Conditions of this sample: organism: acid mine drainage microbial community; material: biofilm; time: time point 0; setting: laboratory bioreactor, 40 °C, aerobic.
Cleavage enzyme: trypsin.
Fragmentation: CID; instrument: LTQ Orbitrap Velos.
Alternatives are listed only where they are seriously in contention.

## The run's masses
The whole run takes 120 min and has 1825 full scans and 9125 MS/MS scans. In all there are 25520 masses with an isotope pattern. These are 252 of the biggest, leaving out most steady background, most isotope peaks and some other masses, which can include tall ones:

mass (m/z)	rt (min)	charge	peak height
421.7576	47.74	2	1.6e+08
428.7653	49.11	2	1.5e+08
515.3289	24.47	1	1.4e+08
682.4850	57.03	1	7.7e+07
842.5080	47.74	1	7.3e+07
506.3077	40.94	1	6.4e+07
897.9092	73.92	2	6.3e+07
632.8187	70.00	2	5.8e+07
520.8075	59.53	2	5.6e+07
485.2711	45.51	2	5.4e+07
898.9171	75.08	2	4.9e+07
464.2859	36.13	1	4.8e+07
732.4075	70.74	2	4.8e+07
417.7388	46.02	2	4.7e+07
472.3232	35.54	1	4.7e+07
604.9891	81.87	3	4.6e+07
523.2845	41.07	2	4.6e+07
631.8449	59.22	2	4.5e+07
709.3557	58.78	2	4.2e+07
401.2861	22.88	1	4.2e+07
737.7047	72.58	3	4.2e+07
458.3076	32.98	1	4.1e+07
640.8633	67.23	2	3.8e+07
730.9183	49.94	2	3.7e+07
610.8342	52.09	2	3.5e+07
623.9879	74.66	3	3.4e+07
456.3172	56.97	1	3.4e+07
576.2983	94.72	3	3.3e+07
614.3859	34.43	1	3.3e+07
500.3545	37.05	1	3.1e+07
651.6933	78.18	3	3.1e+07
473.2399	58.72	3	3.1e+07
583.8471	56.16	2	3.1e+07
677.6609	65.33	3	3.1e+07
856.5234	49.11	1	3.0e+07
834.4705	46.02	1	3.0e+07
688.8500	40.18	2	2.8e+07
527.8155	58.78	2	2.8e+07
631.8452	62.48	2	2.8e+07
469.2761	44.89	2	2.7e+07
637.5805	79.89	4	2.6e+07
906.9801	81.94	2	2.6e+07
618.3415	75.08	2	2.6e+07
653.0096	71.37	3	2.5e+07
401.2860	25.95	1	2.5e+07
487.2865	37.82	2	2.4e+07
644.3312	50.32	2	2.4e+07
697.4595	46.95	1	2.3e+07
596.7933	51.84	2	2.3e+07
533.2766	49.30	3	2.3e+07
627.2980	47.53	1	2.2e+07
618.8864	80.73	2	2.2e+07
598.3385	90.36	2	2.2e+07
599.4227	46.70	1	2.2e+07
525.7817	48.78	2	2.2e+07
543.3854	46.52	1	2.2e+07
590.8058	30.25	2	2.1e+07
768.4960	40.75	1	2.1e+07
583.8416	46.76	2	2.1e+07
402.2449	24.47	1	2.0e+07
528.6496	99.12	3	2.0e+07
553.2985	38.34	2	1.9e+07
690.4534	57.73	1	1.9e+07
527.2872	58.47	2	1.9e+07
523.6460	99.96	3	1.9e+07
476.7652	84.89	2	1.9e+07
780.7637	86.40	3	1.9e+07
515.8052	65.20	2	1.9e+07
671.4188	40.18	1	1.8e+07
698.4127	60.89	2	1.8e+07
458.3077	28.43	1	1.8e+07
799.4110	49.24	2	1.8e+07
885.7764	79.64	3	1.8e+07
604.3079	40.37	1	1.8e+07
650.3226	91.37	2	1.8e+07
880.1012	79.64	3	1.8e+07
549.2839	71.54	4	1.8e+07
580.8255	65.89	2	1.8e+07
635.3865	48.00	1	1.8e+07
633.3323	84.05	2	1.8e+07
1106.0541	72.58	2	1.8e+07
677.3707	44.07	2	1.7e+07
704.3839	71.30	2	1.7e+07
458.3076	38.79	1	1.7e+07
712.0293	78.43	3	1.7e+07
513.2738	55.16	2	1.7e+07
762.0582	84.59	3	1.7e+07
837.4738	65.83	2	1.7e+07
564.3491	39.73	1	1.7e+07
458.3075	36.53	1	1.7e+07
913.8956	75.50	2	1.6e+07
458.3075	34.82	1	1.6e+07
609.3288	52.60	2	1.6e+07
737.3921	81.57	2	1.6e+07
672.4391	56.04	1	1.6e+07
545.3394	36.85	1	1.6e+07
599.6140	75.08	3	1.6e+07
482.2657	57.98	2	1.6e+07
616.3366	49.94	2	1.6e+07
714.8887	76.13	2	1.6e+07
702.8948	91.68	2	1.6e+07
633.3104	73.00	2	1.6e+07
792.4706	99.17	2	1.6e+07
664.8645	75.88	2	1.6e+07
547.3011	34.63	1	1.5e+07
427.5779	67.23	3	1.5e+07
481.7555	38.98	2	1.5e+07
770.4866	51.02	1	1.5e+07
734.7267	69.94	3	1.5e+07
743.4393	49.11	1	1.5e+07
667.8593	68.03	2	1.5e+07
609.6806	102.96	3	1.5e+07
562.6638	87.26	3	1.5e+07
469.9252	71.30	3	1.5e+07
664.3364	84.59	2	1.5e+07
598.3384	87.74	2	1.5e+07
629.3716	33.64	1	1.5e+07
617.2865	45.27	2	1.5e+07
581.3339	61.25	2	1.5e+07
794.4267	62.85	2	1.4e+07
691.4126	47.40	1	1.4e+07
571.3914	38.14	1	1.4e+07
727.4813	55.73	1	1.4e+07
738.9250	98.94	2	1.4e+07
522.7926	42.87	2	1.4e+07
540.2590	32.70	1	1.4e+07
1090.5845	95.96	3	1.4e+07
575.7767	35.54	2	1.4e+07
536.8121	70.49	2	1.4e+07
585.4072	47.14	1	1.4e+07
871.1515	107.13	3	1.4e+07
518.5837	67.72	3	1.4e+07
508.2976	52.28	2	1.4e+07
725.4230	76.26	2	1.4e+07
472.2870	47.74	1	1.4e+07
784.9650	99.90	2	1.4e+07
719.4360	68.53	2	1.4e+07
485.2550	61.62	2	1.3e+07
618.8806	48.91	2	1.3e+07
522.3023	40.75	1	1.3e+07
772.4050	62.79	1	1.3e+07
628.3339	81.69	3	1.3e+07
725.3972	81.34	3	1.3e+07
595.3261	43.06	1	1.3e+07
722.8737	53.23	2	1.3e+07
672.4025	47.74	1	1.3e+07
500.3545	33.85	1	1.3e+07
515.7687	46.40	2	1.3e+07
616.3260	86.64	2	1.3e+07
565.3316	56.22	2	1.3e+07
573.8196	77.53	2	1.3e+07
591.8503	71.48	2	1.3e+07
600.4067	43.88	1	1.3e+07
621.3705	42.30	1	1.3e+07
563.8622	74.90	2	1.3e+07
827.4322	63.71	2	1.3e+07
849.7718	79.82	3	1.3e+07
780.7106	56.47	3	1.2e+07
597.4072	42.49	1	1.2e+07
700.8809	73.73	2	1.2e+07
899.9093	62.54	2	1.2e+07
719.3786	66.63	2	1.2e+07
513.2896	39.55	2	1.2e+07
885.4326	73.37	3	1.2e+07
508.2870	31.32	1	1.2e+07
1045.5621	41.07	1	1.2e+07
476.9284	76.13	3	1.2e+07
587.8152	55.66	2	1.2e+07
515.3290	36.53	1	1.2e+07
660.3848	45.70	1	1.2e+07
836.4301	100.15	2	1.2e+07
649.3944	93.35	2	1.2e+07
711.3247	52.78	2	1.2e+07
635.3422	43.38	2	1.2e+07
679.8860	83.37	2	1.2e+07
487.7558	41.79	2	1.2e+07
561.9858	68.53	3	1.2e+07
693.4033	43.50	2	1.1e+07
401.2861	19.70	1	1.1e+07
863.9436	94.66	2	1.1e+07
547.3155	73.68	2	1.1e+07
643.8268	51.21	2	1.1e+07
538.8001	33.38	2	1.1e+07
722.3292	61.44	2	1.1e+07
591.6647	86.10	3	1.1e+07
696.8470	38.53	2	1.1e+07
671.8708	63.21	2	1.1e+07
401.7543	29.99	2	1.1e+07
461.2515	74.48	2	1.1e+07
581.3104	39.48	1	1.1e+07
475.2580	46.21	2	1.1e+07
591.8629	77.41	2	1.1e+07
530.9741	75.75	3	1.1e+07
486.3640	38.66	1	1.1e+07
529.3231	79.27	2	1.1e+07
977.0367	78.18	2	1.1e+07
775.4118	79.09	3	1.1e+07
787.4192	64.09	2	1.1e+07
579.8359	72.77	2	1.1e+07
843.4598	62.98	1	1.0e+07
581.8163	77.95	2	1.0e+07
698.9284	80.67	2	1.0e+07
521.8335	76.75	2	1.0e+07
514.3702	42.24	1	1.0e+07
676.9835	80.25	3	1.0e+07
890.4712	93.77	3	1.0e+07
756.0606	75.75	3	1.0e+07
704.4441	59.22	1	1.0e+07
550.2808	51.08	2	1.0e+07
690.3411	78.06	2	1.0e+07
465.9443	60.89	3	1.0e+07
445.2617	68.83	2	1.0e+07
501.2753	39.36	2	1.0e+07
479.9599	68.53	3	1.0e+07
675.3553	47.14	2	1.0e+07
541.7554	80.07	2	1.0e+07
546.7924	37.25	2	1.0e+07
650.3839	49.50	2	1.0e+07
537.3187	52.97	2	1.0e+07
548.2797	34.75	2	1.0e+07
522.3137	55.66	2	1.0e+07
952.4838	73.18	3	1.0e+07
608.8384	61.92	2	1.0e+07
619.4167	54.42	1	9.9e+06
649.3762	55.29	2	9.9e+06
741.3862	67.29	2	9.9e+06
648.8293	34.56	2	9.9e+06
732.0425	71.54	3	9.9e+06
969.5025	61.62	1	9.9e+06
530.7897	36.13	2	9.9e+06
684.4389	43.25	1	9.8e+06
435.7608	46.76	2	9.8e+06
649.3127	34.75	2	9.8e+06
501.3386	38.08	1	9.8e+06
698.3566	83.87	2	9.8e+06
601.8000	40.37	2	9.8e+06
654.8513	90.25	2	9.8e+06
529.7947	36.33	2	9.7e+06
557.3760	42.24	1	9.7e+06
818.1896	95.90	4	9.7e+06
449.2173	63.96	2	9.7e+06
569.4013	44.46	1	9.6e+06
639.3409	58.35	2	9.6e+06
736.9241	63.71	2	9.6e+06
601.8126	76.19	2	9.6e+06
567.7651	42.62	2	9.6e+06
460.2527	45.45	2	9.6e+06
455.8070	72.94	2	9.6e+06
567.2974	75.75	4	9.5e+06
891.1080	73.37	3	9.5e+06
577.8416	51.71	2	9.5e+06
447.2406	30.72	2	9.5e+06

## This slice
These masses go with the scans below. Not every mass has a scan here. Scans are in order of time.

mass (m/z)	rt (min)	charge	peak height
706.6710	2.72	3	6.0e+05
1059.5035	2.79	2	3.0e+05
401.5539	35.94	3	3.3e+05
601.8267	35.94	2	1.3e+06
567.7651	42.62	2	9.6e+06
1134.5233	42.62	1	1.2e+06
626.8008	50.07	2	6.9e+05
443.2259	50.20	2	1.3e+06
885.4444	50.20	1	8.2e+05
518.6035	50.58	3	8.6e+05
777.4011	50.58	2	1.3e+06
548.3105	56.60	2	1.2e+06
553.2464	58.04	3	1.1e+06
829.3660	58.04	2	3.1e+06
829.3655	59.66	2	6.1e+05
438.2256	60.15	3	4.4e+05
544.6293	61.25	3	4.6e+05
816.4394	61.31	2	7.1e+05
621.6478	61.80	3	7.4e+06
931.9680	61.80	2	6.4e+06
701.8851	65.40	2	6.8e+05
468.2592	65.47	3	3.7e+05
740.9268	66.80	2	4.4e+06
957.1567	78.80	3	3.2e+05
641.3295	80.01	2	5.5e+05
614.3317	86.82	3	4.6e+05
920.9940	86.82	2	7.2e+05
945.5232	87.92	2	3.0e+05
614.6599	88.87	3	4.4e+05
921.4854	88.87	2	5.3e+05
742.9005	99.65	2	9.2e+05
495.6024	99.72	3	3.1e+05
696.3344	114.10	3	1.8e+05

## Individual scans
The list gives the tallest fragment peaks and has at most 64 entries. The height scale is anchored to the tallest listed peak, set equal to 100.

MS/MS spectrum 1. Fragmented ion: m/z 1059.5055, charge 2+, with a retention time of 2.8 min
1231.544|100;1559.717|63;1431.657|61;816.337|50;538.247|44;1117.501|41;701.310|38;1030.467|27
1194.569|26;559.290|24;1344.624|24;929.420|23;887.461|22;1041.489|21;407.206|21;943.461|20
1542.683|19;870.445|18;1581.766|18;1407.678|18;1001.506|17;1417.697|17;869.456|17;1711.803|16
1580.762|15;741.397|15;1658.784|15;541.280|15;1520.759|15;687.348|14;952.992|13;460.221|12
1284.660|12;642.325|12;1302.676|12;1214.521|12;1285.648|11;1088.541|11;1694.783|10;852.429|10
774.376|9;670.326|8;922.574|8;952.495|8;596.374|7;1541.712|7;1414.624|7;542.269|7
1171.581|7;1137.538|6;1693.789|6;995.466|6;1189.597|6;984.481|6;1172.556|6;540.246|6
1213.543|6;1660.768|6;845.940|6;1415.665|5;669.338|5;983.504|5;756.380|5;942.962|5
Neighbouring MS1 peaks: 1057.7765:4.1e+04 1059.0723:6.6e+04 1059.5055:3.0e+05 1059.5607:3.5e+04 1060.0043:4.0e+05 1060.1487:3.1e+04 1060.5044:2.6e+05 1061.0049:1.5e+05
What each peak is:
407.206,y3
460.221,b4
538.247,y4
541.280,b5-18
542.269,b5-17
559.290,b5
669.338,b6-18
670.326,b6-17
687.348,b6
701.310,y5
774.376,b7
816.337,y6
869.456,b8-18
870.445,b8-17
887.461,b8
929.420,y7
943.461,y16^2
983.504,b9-18
984.481,b9-17
1001.506,b9
1030.467,y8
1088.541,b10
1117.501,y9
1171.581,b11-18
1172.556,b11-17
1189.597,b11
1213.543,y10-18
1214.521,y10-17
1231.544,y10
1284.660,b12-18
1285.648,b12-17
1302.676,b12
1344.624,y11
1414.624,y12-17
1417.697,b13
1431.657,y12
1541.712,y13-18
1542.683,y13-17
1559.717,y13
1580.762,b14
1581.766,b14 13C
1658.784,y14
1693.789,b15-18
1694.783,b15-17
1711.803,b15
Interpretation: TMNLVQSINSTLDYMMTR (confident)

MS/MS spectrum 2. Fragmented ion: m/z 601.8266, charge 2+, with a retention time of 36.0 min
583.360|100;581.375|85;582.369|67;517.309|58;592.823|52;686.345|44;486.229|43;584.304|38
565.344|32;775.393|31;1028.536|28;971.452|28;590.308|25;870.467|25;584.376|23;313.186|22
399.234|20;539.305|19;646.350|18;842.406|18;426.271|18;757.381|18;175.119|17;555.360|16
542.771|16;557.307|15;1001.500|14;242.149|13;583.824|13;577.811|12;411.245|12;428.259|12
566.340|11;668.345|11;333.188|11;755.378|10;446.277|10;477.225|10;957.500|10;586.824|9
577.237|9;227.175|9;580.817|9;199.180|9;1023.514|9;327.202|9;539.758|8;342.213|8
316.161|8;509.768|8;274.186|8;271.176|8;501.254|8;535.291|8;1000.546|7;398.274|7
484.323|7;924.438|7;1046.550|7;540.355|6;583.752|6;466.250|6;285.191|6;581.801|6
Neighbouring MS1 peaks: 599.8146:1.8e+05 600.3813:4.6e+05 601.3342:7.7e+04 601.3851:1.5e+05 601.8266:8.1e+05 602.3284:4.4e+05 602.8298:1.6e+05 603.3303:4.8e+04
What each peak is:
175.119,y1
316.161,y3-17
333.188,y3
428.259,b4
466.250,y8^2
486.229,int(REQ[Deamidated]A)
501.254,y9-17^2
509.768,y9^2
517.309,y5
557.307,b5
592.823,parent-18^2
646.350,y6
686.345,b6
757.381,b7
775.393,y7
870.467,b8
957.500,b9
1000.546,a10
1001.500,y9-17
1028.536,b10
Interpretation: LASREQ[Deamidated]ALSAR (confident)

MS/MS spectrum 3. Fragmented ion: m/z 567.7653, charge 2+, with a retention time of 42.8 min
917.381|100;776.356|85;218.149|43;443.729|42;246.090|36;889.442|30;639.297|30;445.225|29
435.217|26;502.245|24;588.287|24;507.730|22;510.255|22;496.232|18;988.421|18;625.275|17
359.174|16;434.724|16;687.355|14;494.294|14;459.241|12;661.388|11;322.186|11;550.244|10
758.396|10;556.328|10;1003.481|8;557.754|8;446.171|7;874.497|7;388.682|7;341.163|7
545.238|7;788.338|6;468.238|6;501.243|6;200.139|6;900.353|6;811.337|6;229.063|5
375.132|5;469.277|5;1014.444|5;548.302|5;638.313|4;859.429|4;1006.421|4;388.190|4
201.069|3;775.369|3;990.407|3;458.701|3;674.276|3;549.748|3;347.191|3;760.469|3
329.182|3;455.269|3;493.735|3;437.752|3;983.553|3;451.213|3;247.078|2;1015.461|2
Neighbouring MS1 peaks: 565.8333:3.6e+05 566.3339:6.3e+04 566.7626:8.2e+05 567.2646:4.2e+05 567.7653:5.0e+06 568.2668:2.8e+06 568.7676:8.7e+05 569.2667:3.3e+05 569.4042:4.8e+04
What each peak is:
200.139,y2-18
218.149,y2
229.063,b2-17
246.090,b2
329.182,y3-18
341.163,b3-18
347.191,y3
359.174,b3
388.682,y6^2
445.225,y7^2
468.238,a4
493.735,y8-17^2
496.232,b4
502.245,y8^2
510.255,y4
625.275,b5
639.297,y5
776.356,y6
788.338,b6
889.442,y7
900.353,b7-17
917.381,b7
988.421,b8
1003.481,y8
Interpretation: MNIHEYQ[Deamidated]AK (confident)

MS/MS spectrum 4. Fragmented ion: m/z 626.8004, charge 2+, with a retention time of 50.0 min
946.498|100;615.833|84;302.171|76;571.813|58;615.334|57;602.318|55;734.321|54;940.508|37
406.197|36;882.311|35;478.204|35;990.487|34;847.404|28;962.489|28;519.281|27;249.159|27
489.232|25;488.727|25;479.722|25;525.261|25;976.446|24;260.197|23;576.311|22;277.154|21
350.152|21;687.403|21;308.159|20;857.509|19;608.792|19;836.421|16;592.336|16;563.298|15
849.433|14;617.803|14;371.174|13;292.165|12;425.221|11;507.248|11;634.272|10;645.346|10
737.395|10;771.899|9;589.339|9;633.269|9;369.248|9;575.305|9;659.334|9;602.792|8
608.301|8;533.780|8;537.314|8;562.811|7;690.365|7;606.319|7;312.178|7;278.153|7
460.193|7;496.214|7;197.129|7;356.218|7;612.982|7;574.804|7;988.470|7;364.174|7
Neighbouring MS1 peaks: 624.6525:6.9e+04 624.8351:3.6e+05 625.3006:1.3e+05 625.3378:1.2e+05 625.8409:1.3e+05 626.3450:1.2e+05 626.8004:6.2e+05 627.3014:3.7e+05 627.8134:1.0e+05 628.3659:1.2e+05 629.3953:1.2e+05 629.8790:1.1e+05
What each peak is:
249.159,a2
277.154,b2
356.218,int(LEL)
364.174,y3
406.197,b3
478.204,int(PGDHA)
479.722,y9-18^2
488.727,y9^2
489.232,y9^2 13C
519.281,b4
602.318,b5-18
633.269,y6
734.321,y7
847.404,y8
976.446,y9
Interpretation: YLELTPGDHAH (fairly confident)

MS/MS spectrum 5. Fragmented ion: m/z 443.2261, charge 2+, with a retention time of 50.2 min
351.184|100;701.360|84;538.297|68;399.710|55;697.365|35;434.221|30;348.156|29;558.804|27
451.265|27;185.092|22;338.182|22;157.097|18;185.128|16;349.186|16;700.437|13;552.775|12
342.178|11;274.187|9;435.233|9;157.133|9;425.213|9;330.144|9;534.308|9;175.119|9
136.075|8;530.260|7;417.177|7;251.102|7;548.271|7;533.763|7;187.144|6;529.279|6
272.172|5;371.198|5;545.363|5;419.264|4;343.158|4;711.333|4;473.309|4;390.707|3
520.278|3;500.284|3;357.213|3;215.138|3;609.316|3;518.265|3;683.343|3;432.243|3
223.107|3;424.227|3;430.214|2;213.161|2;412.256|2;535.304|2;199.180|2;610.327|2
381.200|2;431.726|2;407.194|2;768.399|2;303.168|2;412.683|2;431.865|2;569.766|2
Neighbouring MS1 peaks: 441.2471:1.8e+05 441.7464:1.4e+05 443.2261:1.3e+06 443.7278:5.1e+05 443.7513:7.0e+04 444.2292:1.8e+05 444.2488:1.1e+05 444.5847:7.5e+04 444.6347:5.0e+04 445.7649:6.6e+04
What each peak is:
136.075,immonium Y
157.097,a2
175.119,y1
185.092,b2
223.107,int(YS-28)
251.102,int(YS)
330.144,b3-18
338.182,y2
342.178,y5-18^2
348.156,b3
351.184,y5^2
390.707,y6-18^2
399.710,y6^2
417.177,b4-18
434.221,parent-18^2
451.265,y3
520.278,a5
530.260,b5-18
538.297,y4
548.271,b5
683.343,y5-18
701.360,y5
711.333,b6
Interpretation: SPYSLYR (confident)

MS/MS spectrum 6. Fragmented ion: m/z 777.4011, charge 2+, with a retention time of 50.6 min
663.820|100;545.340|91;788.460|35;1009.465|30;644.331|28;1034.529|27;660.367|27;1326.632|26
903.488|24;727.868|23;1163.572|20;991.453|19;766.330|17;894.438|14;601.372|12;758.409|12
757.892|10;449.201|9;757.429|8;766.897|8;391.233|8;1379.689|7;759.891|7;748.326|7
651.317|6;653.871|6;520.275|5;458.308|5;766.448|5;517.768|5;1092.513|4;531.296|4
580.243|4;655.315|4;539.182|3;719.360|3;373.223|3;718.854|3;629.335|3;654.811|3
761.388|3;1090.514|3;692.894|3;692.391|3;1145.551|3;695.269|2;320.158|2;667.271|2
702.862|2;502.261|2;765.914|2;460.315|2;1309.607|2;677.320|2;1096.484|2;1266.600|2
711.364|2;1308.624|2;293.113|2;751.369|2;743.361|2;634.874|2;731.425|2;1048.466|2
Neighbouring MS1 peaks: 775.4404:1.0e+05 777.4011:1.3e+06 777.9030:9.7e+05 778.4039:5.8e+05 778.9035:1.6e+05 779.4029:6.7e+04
What each peak is:
293.113,int(YE)
373.223,b3-18
391.233,b3
458.308,y4
502.261,b4-18
517.768,y9^2
520.275,b4
539.182,int(YEMD)
545.340,y5
651.317,b5
654.811,y11-18^2
655.315,y11-18^2 13C
660.367,y6
663.820,y11^2
719.360,y12-17^2
727.868,y12^2
748.326,b6-18
788.460,y7
894.438,b7
903.488,y8
991.453,b8-18
1009.465,b8
1034.529,y9
1145.551,y10-18
1163.572,y10
1266.600,b11
1308.624,y11-18
1309.607,y11-17
1326.632,y11
1379.689,b12
Interpretation: VKYEMDKDSGLIR (confident)

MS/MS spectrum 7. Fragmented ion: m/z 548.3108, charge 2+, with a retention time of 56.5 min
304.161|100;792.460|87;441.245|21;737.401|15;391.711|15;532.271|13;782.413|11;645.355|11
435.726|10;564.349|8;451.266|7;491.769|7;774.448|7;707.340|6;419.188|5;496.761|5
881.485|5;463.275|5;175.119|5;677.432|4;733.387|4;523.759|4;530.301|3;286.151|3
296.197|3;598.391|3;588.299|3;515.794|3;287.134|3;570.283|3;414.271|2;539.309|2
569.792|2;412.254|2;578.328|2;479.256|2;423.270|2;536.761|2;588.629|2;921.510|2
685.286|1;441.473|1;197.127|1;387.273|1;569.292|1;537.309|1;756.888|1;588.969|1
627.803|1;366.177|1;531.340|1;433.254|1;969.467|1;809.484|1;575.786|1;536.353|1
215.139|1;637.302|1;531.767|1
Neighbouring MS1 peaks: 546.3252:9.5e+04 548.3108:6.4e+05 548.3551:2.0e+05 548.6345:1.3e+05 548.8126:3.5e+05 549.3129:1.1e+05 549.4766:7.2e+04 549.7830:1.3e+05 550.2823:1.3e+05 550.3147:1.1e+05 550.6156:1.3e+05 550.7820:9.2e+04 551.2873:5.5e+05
What each peak is:
175.119,y1
197.127,b2-18
215.139,b2
286.151,y2-18
287.134,y2-17
296.197,b3-18
304.161,y2
391.711,y6^2
419.188,y3
423.270,a4
433.254,b4-18
441.245,y7^2
451.266,b4
491.769,y8^2
532.271,y4
536.353,a5
539.309,parent-18^2
564.349,b5
645.355,y5
677.432,b6
774.448,b7-18
782.413,y6
792.460,b7
881.485,y7
921.510,b8
Interpretation: ITVHLIDQ[Deamidated]R (confident)

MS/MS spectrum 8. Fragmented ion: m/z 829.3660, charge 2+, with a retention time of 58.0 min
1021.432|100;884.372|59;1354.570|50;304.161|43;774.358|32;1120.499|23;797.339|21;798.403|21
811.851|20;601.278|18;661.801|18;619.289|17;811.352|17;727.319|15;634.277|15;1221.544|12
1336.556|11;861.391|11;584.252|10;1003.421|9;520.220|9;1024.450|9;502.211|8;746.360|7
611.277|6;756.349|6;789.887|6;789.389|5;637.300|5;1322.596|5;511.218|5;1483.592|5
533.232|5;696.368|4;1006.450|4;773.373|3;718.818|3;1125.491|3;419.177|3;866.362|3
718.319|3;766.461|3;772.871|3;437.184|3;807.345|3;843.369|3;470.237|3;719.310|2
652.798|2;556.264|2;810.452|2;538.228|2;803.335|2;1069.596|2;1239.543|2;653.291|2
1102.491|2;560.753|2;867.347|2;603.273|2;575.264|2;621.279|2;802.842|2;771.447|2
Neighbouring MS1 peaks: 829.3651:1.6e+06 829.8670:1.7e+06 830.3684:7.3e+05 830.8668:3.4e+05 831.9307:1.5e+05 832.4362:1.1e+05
What each peak is:
304.161,y2
419.177,b4-18
437.184,b4
502.211,y8-18^2
511.218,y8^2
520.220,b5-18
533.232,y4
538.228,b5
560.753,y9^2
611.277,y10^2
619.289,b6-18
634.277,y5
637.300,b6
652.798,y11-18^2
653.291,y11-17^2
661.801,y11^2
718.319,y12-18^2
718.818,y12-18^2 13C
727.319,y12^2
746.360,a7
756.349,b7-18
774.358,b7
797.339,y6
861.391,b8
866.362,y7-18
867.347,y7-17
884.372,y7
1003.421,y8-18
1006.450,b9-18
1021.432,y8
1024.450,b9
1102.491,y9-18
1120.499,y9
1125.491,b10
1221.544,y10
1239.543,b11
1322.596,y11
1336.556,b12-18
1354.570,b12
Interpretation: GFMTTVHSYTNDQ[Deamidated]R (confident)

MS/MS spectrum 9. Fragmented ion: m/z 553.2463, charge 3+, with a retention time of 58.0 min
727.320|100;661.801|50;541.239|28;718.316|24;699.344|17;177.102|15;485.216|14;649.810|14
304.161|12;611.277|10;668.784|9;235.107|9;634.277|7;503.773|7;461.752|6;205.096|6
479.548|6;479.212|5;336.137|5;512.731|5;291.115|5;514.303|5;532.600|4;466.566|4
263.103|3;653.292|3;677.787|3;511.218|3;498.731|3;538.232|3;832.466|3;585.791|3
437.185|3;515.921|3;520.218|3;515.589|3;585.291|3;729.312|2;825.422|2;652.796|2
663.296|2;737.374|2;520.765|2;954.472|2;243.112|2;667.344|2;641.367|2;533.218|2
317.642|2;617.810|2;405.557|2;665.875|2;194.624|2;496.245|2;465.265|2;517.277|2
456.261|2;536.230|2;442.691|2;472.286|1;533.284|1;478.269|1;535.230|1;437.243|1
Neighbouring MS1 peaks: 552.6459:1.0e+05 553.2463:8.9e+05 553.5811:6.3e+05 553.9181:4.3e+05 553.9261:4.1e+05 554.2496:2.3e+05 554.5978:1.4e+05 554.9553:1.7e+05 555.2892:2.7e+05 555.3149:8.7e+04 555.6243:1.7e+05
The same neutral mass as scan 8, at another charge and at about the same time. The peaks in common include that scan's b4, b5, y2, y5, y8^2, y10^2, y11^2 and y12^2.
What each peak is:
177.102,a2
205.096,b2
304.161,y2
317.642,y5^2
336.137,b3
437.185,b4
442.691,y7^2
485.216,y12^3
511.218,y8^2
512.731,b9^2
520.218,b5-18
538.232,b5
611.277,y10^2
634.277,y5
652.796,y11-18^2
653.292,y11-17^2
661.801,y11^2
668.784,b12-18^2
677.787,b12^2
718.316,y12-18^2
727.320,y12^2
Interpretation: GFMTTVHSYTNDQ[Deamidated]R (confident)

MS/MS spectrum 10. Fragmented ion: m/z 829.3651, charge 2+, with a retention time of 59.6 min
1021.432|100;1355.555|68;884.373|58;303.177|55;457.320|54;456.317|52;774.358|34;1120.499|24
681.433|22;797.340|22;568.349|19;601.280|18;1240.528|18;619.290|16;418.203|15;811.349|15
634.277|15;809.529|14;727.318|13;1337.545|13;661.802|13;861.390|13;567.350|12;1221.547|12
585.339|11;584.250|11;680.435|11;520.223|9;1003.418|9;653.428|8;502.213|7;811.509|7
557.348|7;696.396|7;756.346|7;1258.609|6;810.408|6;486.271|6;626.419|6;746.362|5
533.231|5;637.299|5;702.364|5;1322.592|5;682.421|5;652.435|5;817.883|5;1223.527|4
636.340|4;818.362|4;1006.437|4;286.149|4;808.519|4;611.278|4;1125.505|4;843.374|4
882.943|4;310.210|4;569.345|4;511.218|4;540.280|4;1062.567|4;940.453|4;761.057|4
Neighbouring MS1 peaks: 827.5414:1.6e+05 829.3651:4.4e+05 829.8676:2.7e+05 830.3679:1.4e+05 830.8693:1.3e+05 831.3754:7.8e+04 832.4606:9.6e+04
Same neutral mass as scan 9, in a different charge state, but 2 min later. A modification may sit on another residue here, which would move the fragments between the two sites. Recurring here: that scan's y5, y8^2, y10^2, y11^2 and y12^2.
What each peak is:
286.149,y2-17
303.177,y2
418.203,y3
502.213,y8-18^2
511.218,y8^2
520.223,b5-18
533.231,y4
611.278,y10^2
619.290,b6-18
634.277,y5
637.299,b6
661.802,y11^2
727.318,y12^2
746.362,a7
756.346,b7-18
774.358,b7
797.340,y6
843.374,b8-18
861.390,b8
884.373,y7
1003.418,y8-18
1006.437,b9-18
1021.432,y8
1120.499,y9
1125.505,b10
1221.547,y10
1240.528,b11
1322.592,y11
1337.545,b12-18
1355.555,b12
Interpretation: GFMTTVHSYTN[Deamidated]DQR (confident)

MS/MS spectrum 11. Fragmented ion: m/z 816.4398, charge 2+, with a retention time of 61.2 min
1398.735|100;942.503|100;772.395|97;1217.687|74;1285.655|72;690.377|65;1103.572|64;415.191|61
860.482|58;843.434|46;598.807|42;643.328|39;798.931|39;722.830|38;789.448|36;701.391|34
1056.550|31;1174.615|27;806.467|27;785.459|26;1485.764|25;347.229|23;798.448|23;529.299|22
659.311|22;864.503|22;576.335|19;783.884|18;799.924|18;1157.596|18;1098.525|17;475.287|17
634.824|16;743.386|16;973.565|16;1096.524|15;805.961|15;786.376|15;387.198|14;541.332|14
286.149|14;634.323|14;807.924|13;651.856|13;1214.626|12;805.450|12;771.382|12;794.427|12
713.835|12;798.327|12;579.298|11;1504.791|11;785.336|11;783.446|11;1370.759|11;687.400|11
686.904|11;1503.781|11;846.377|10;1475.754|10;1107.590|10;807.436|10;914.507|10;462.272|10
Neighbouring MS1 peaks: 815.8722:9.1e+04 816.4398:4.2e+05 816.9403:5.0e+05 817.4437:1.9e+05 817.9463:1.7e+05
What each peak is:
286.149,b2
347.229,y3
387.198,a3
415.191,b3
475.287,y5
576.335,y6
579.298,b10^2
598.807,b11-18^2
634.323,b12-18^2
634.824,b12-17^2
643.328,b12^2
659.311,b5
690.377,y7
743.386,b14^2
772.395,b6
789.448,y8
807.436,parent-18^2
807.924,parent-17^2
843.434,b7
860.482,y9
914.507,a8
942.503,b8
973.565,y10
1056.550,b9
1157.596,b10
1214.626,b11
1217.687,y12
1285.655,b12
1398.735,b13
1475.754,y14
1485.764,b14
Interpretation: REEPFIAVNTGAISK (confident)

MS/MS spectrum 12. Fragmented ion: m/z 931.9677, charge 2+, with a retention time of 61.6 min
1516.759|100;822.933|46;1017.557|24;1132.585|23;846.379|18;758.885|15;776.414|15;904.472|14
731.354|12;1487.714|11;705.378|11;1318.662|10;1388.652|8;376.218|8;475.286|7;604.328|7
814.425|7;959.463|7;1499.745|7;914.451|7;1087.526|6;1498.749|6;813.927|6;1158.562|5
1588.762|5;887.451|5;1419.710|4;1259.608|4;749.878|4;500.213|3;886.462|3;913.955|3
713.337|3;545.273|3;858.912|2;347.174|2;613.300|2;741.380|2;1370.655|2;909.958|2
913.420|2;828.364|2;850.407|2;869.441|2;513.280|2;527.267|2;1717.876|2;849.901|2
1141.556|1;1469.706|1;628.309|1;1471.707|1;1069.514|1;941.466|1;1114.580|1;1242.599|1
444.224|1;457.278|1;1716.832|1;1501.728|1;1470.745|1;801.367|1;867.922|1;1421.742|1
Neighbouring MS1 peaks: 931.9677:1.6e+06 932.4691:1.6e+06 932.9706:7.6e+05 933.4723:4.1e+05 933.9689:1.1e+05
What each peak is:
347.174,b3
376.218,y3
444.224,b4
457.278,y4-18
475.286,y4
500.213,int(PTWD)
513.280,int(KPTW)
527.267,b5-18
545.273,b5
604.328,y5
613.300,int(PTWDI)
705.378,y6
713.337,b6-18
731.354,b6
749.878,y13-18^2
758.885,y13^2
776.414,y7
813.927,y14-18^2
814.425,y14-17^2
822.933,y14^2
828.364,b7-18
846.379,b7
849.901,b15-18^2
850.407,b15-17^2
858.912,b15^2
886.462,y8-18
887.451,y8-17
904.472,y8
959.463,b8
1017.557,y9
1069.514,b9-18
1087.526,b9
1114.580,y10-18
1132.585,y10
1158.562,b10
1259.608,b11
1318.662,y11
1388.652,b12
1419.710,y12
1469.706,b13-18
1487.714,b13
1498.749,y13-18
1499.745,y13-17
1516.759,y13
1588.762,b14
1716.832,b15
Interpretation: SMKPTWDIQATEVTQK (confident)

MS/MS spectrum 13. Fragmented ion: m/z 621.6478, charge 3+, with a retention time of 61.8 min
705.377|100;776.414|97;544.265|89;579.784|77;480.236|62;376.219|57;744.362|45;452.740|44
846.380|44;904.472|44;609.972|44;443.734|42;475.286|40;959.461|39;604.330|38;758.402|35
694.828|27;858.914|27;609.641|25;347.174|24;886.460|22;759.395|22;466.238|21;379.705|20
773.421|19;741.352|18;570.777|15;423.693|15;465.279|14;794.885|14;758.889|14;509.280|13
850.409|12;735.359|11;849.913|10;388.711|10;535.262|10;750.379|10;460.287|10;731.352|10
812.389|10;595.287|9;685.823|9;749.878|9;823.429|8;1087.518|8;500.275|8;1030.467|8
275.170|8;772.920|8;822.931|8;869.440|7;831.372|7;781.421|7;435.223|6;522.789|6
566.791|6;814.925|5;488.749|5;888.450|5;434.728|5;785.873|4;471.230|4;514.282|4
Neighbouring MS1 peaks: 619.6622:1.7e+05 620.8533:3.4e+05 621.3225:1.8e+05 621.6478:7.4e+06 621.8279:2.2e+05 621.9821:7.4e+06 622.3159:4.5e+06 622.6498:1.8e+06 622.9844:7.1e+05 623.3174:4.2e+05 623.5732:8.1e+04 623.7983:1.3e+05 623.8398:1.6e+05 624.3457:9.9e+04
Same neutral mass as scan 12, in a different charge state and at about the same time. Recurring here: that scan's y3, y4, y5, y6, y7, y8, y13^2 and y14^2.
What each peak is:
275.170,y2
347.174,b3
376.219,y3
379.705,y7-18^2
388.711,y7^2
423.693,b7^2
443.734,y8-18^2
452.740,y8^2
471.230,b8-18^2
475.286,y4
480.236,b8^2
500.275,y9-18^2
509.280,y9^2
535.262,b9-18^2
544.265,b9^2
566.791,y10^2
570.777,b10-18^2
579.784,b10^2
604.330,y5
685.823,b12-18^2
694.828,b12^2
705.377,y6
731.352,b6
735.359,b13-18^2
741.352,int(PTWDIQ)
744.362,b13^2
749.878,y13-18^2
750.379,y13-18^2 13C
758.402,y7-18
758.889,y13^2
759.395,y13^2 13C
776.414,y7
785.873,b14-18^2
794.885,b14^2
822.931,y14^2
823.429,y14^2 13C
846.380,b7
849.913,b15-18^2
850.409,b15-17^2
858.914,b15^2
886.460,y8-18
888.450,y15^2
904.472,y8
959.461,b8
1087.518,b9
Interpretation: SMKPTWDIQATEVTQK (confident)

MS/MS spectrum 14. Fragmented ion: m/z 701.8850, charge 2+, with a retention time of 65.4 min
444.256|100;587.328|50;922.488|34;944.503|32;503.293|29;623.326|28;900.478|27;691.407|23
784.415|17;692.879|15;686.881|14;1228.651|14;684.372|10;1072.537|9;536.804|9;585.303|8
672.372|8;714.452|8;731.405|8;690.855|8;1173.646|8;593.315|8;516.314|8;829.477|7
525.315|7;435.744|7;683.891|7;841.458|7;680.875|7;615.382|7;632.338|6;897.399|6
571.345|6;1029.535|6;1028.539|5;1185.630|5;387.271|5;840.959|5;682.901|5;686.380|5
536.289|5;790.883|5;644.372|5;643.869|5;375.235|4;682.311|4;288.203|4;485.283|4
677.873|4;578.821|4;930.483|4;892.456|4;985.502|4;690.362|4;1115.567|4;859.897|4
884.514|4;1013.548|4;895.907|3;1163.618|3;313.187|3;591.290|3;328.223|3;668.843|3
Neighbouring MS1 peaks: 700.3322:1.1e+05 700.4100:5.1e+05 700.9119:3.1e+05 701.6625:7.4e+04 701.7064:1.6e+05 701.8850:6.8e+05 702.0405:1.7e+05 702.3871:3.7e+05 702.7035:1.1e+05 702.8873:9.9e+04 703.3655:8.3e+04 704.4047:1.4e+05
What each peak is:
288.203,y2
375.235,y3
435.744,y7-17^2
444.256,y7^2
485.283,y4-18
503.293,y4
593.315,y10-17^2
632.338,y5
644.372,a6
672.372,b6
692.879,parent-18^2
731.405,y6
900.478,b8
985.502,y8-17
1028.539,b9
1029.535,b9 13C
1072.537,y9-17
1115.567,b10
1185.630,y10-17
1228.651,b11
Interpretation: SILSDRVEQSLR (confident)

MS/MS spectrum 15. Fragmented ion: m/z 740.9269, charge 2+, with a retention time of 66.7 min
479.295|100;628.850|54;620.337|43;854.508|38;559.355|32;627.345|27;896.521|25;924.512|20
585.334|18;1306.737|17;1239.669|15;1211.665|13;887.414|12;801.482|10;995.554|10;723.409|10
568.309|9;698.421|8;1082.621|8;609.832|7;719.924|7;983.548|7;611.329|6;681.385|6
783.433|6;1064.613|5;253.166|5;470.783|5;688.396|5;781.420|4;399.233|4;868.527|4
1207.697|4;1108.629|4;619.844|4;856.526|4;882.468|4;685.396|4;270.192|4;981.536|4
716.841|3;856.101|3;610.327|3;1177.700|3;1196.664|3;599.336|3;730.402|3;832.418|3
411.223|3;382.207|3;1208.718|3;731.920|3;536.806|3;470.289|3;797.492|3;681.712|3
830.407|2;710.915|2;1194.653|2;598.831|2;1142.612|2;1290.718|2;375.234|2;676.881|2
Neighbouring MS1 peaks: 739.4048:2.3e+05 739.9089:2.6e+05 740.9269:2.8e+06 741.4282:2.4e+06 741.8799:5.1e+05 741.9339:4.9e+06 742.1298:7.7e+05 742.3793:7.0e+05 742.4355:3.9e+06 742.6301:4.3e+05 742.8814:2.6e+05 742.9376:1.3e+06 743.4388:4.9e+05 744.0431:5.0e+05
What each peak is:
253.166,b2-17
270.192,b2
382.207,b3-17
399.233,b3
411.223,int(PALE)
568.309,y5-17
585.334,y5
610.327,b5-17
627.345,b5
681.385,y6-17
698.421,y6
731.920,parent-18^2
783.433,b7
797.492,y7
854.508,y8
868.527,a8
896.521,b8
983.548,y9
1064.613,b10
1082.621,y10
1177.700,b11
1211.665,y11
1306.737,b12
Interpretation: LREVEGVIPALER (confident)

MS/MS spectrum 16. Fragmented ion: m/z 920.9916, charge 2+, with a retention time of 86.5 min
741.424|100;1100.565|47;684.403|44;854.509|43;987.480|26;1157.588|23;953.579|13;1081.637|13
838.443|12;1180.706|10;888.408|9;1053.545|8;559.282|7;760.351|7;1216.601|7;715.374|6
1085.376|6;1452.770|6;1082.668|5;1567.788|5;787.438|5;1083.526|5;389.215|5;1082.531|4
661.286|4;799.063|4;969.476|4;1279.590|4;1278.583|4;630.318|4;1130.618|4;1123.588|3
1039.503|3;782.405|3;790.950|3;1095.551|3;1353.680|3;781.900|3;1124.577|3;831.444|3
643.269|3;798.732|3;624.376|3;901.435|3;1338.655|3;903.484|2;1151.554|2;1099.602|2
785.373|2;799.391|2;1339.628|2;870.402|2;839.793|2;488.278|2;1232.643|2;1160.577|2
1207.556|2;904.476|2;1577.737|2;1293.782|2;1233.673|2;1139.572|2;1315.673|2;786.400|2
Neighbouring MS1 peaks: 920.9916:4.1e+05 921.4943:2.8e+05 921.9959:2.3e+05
What each peak is:
389.215,y3
488.278,y4
643.269,b6-18
661.286,b6
684.403,y6
741.424,y7
760.351,b7
790.950,y15^2
854.509,y8
870.402,b8-18
888.408,b8
953.579,y9
969.476,b9-18
987.480,b9
1081.637,y10
1083.526,b10-17
1100.565,b10
1139.572,b11-18
1157.588,b11
1180.706,y11
1293.782,y12
1452.770,b14
1567.788,b15
Interpretation: METGEIVQVIGPVVDVR (confident)

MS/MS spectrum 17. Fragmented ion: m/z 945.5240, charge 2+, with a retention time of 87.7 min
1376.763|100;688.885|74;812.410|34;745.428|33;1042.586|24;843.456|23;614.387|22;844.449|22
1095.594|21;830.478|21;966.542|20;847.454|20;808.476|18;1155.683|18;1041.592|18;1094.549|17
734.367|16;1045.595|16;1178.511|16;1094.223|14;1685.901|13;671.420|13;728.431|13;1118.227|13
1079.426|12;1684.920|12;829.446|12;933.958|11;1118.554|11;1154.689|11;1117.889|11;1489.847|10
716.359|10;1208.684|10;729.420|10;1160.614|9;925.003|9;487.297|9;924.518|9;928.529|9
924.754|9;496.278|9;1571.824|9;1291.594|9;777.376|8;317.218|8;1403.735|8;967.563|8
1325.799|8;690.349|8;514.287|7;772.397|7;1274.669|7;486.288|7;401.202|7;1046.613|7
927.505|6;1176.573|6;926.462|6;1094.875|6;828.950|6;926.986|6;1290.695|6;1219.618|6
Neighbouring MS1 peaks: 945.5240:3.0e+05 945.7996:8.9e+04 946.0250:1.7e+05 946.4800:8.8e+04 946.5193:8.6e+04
What each peak is:
401.202,b4
486.288,a5
487.297,y5
496.278,b5-18
514.287,b5
671.420,y7
688.885,y14^2
745.428,y15^2
808.476,y8
830.478,y17^2
924.518,b9
966.542,y10
1095.594,y11
1208.684,y12
1219.618,b12
1376.763,y14
1403.735,b14
1489.847,y15
Interpretation: TEGILPALESAHAIAGAIR (confident)

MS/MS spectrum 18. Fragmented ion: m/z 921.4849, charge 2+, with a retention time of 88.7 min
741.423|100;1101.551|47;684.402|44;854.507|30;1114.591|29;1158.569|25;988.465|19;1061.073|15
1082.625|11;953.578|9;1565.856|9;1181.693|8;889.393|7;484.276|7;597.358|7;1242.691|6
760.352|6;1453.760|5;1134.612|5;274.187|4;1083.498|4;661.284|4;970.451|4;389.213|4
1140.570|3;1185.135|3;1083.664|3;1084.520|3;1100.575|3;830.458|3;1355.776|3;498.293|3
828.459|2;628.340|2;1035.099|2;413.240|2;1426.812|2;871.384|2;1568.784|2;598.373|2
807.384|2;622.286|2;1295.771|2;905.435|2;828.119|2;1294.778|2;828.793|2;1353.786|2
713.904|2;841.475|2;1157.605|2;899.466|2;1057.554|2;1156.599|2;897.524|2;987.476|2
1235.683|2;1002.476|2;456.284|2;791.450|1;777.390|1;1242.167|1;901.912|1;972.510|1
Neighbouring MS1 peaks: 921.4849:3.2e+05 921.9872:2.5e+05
Compared with scan 16, the neutral mass is about 0.99 Da heavier. Shared peaks include scan 16's b6, b7, y3, y6, y7, y8 and y9. Shifted by that mass: scan 16's b8 to 889.393, b9 to 988.465, b10 to 1101.551, b11 to 1158.569, b14 to 1453.760.
What each peak is:
274.187,y2
389.213,y3
413.240,int(VVDV)
661.284,b6
684.402,y6
741.423,y7
760.352,b7
791.450,y15^2
854.507,y8
871.384,b8-18
889.393,b8
953.578,y9
970.451,b9-18
988.465,b9
1082.625,y10
1084.520,b10-17
1101.551,b10
1140.570,b11-18
1158.569,b11
1181.693,y11
1294.778,y12
1295.771,y12 13C
1453.760,b14
1568.784,b15
Interpretation: METGEIVQ[Deamidated]VIGPVVDVR (confident)

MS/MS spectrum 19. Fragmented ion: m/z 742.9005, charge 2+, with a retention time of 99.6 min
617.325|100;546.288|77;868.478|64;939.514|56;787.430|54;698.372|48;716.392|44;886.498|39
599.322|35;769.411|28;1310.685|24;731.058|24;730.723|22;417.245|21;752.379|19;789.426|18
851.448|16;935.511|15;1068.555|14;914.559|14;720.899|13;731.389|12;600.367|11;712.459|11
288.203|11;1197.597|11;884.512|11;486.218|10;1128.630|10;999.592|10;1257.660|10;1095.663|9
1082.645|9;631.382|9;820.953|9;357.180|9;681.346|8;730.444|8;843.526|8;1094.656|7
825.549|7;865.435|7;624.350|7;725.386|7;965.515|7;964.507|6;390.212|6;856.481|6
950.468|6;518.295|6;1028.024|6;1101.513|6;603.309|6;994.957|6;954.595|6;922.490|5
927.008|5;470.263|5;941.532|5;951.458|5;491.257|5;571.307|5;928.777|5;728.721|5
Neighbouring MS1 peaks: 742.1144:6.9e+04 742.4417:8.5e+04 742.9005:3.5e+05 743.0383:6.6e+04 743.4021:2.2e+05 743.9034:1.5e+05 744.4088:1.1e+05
What each peak is:
288.203,y2
357.180,b3
417.245,y3
486.218,b4
546.288,y4
617.325,y5
681.346,b6-17
698.372,b6
716.392,y6
752.379,b7-17
769.411,b7
787.430,y7
851.448,b8-17
868.478,b8
886.498,y8
922.490,b9-17
939.514,b9
999.592,y9
1068.555,b10
1128.630,y10
1197.597,b11
1257.660,y11
1310.685,b12
Interpretation: NLEEIVAVAEEIR (confident)

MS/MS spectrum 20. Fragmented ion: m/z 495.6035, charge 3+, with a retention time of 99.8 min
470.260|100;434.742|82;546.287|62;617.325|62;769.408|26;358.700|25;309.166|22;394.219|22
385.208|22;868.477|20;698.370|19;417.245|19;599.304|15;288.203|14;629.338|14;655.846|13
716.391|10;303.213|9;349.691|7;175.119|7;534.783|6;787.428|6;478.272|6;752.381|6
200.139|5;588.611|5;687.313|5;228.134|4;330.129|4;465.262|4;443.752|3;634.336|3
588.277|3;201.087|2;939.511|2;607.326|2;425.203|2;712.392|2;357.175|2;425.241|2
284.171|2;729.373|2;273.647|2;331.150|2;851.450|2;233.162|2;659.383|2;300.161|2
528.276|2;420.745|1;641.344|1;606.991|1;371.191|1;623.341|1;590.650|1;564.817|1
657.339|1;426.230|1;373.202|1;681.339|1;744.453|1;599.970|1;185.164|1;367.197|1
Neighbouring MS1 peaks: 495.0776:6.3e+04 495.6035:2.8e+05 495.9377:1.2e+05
The same neutral mass as scan 19, in a different charge state and at about the same time. Shared peaks include that scan's b8, b9, y2, y3, y4, y5, y6 and y7.
What each peak is:
175.119,y1
200.139,a2
201.087,int(AE)
228.134,b2
273.647,y4^2
288.203,y2
300.161,y5-18^2
309.166,y5^2
330.129,int(AEE)
349.691,y6-18^2
357.175,b3
358.700,y6^2
371.191,int(AVAE)
394.219,y7^2
417.245,y3
443.752,y8^2
528.276,y4-18
546.287,y4
564.817,y10^2
599.304,b5
617.325,y5
629.338,y11^2
681.339,b6-17
698.370,b6
716.391,y6
752.381,b7-17
769.408,b7
787.428,y7
851.450,b8-17
868.477,b8
939.511,b9
Interpretation: NLEEIVAVAEEIR (confident)

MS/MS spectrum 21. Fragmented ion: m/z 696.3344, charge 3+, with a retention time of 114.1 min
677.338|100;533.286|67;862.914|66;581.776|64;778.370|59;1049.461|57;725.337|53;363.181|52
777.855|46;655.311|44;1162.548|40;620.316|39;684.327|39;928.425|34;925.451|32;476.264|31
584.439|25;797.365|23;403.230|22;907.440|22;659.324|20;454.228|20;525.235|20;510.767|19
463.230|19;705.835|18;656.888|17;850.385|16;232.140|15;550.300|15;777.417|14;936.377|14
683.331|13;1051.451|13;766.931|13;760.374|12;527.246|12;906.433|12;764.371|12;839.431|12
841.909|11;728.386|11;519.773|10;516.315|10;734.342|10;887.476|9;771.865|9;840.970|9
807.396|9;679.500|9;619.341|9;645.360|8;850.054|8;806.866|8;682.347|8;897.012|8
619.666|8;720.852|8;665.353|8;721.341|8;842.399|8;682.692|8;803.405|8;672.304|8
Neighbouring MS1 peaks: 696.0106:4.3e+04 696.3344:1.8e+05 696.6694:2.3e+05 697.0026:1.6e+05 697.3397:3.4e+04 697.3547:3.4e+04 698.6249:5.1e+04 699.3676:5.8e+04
What each peak is:
232.140,y2
363.181,y3
454.228,y9-18^2
463.230,y9^2
476.264,y4
510.767,y10-18^2
519.773,y10^2
527.246,b5
533.286,y5
620.316,y6
659.324,y7-18
672.304,b6-18
677.338,y7
760.374,y8-18
907.440,y9-18
925.451,y9
936.377,b8
1049.461,b9
1162.548,b10
Interpretation: SPNDLYDMIIFTGSGLMGR (confident)

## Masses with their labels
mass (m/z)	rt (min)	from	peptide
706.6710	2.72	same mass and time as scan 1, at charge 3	TMNLVQSINSTLDYMMTR
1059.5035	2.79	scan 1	TMNLVQSINSTLDYMMTR
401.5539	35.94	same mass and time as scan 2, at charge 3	LASREQ[Deamidated]ALSAR
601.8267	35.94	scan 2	LASREQ[Deamidated]ALSAR
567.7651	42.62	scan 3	MNIHEYQ[Deamidated]AK
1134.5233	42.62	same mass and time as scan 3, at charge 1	MNIHEYQ[Deamidated]AK
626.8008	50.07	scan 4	YLELTPGDHAH
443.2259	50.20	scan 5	SPYSLYR
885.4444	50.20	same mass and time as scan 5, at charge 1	SPYSLYR
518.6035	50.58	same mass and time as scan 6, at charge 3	VKYEMDKDSGLIR
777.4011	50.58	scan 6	VKYEMDKDSGLIR
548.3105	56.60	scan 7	ITVHLIDQ[Deamidated]R
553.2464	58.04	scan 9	GFMTTVHSYTNDQ[Deamidated]R
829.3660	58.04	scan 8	GFMTTVHSYTNDQ[Deamidated]R
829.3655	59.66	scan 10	GFMTTVHSYTN[Deamidated]DQR
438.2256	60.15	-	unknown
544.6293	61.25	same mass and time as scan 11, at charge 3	REEPFIAVNTGAISK
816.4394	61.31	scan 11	REEPFIAVNTGAISK
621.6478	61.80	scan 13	SMKPTWDIQATEVTQK
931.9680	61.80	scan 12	SMKPTWDIQATEVTQK
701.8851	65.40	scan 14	SILSDRVEQSLR
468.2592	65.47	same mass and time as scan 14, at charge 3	SILSDRVEQSLR
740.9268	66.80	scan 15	LREVEGVIPALER
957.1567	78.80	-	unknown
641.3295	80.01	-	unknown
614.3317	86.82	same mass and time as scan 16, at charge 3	METGEIVQVIGPVVDVR
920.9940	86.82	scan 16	METGEIVQVIGPVVDVR
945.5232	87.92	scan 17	TEGILPALESAHAIAGAIR
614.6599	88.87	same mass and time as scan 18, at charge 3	METGEIVQ[Deamidated]VIGPVVDVR
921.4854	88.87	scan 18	METGEIVQ[Deamidated]VIGPVVDVR
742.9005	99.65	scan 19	NLEEIVAVAEEIR
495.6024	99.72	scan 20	NLEEIVAVAEEIR
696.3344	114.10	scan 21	SPNDLYDMIIFTGSGLMGR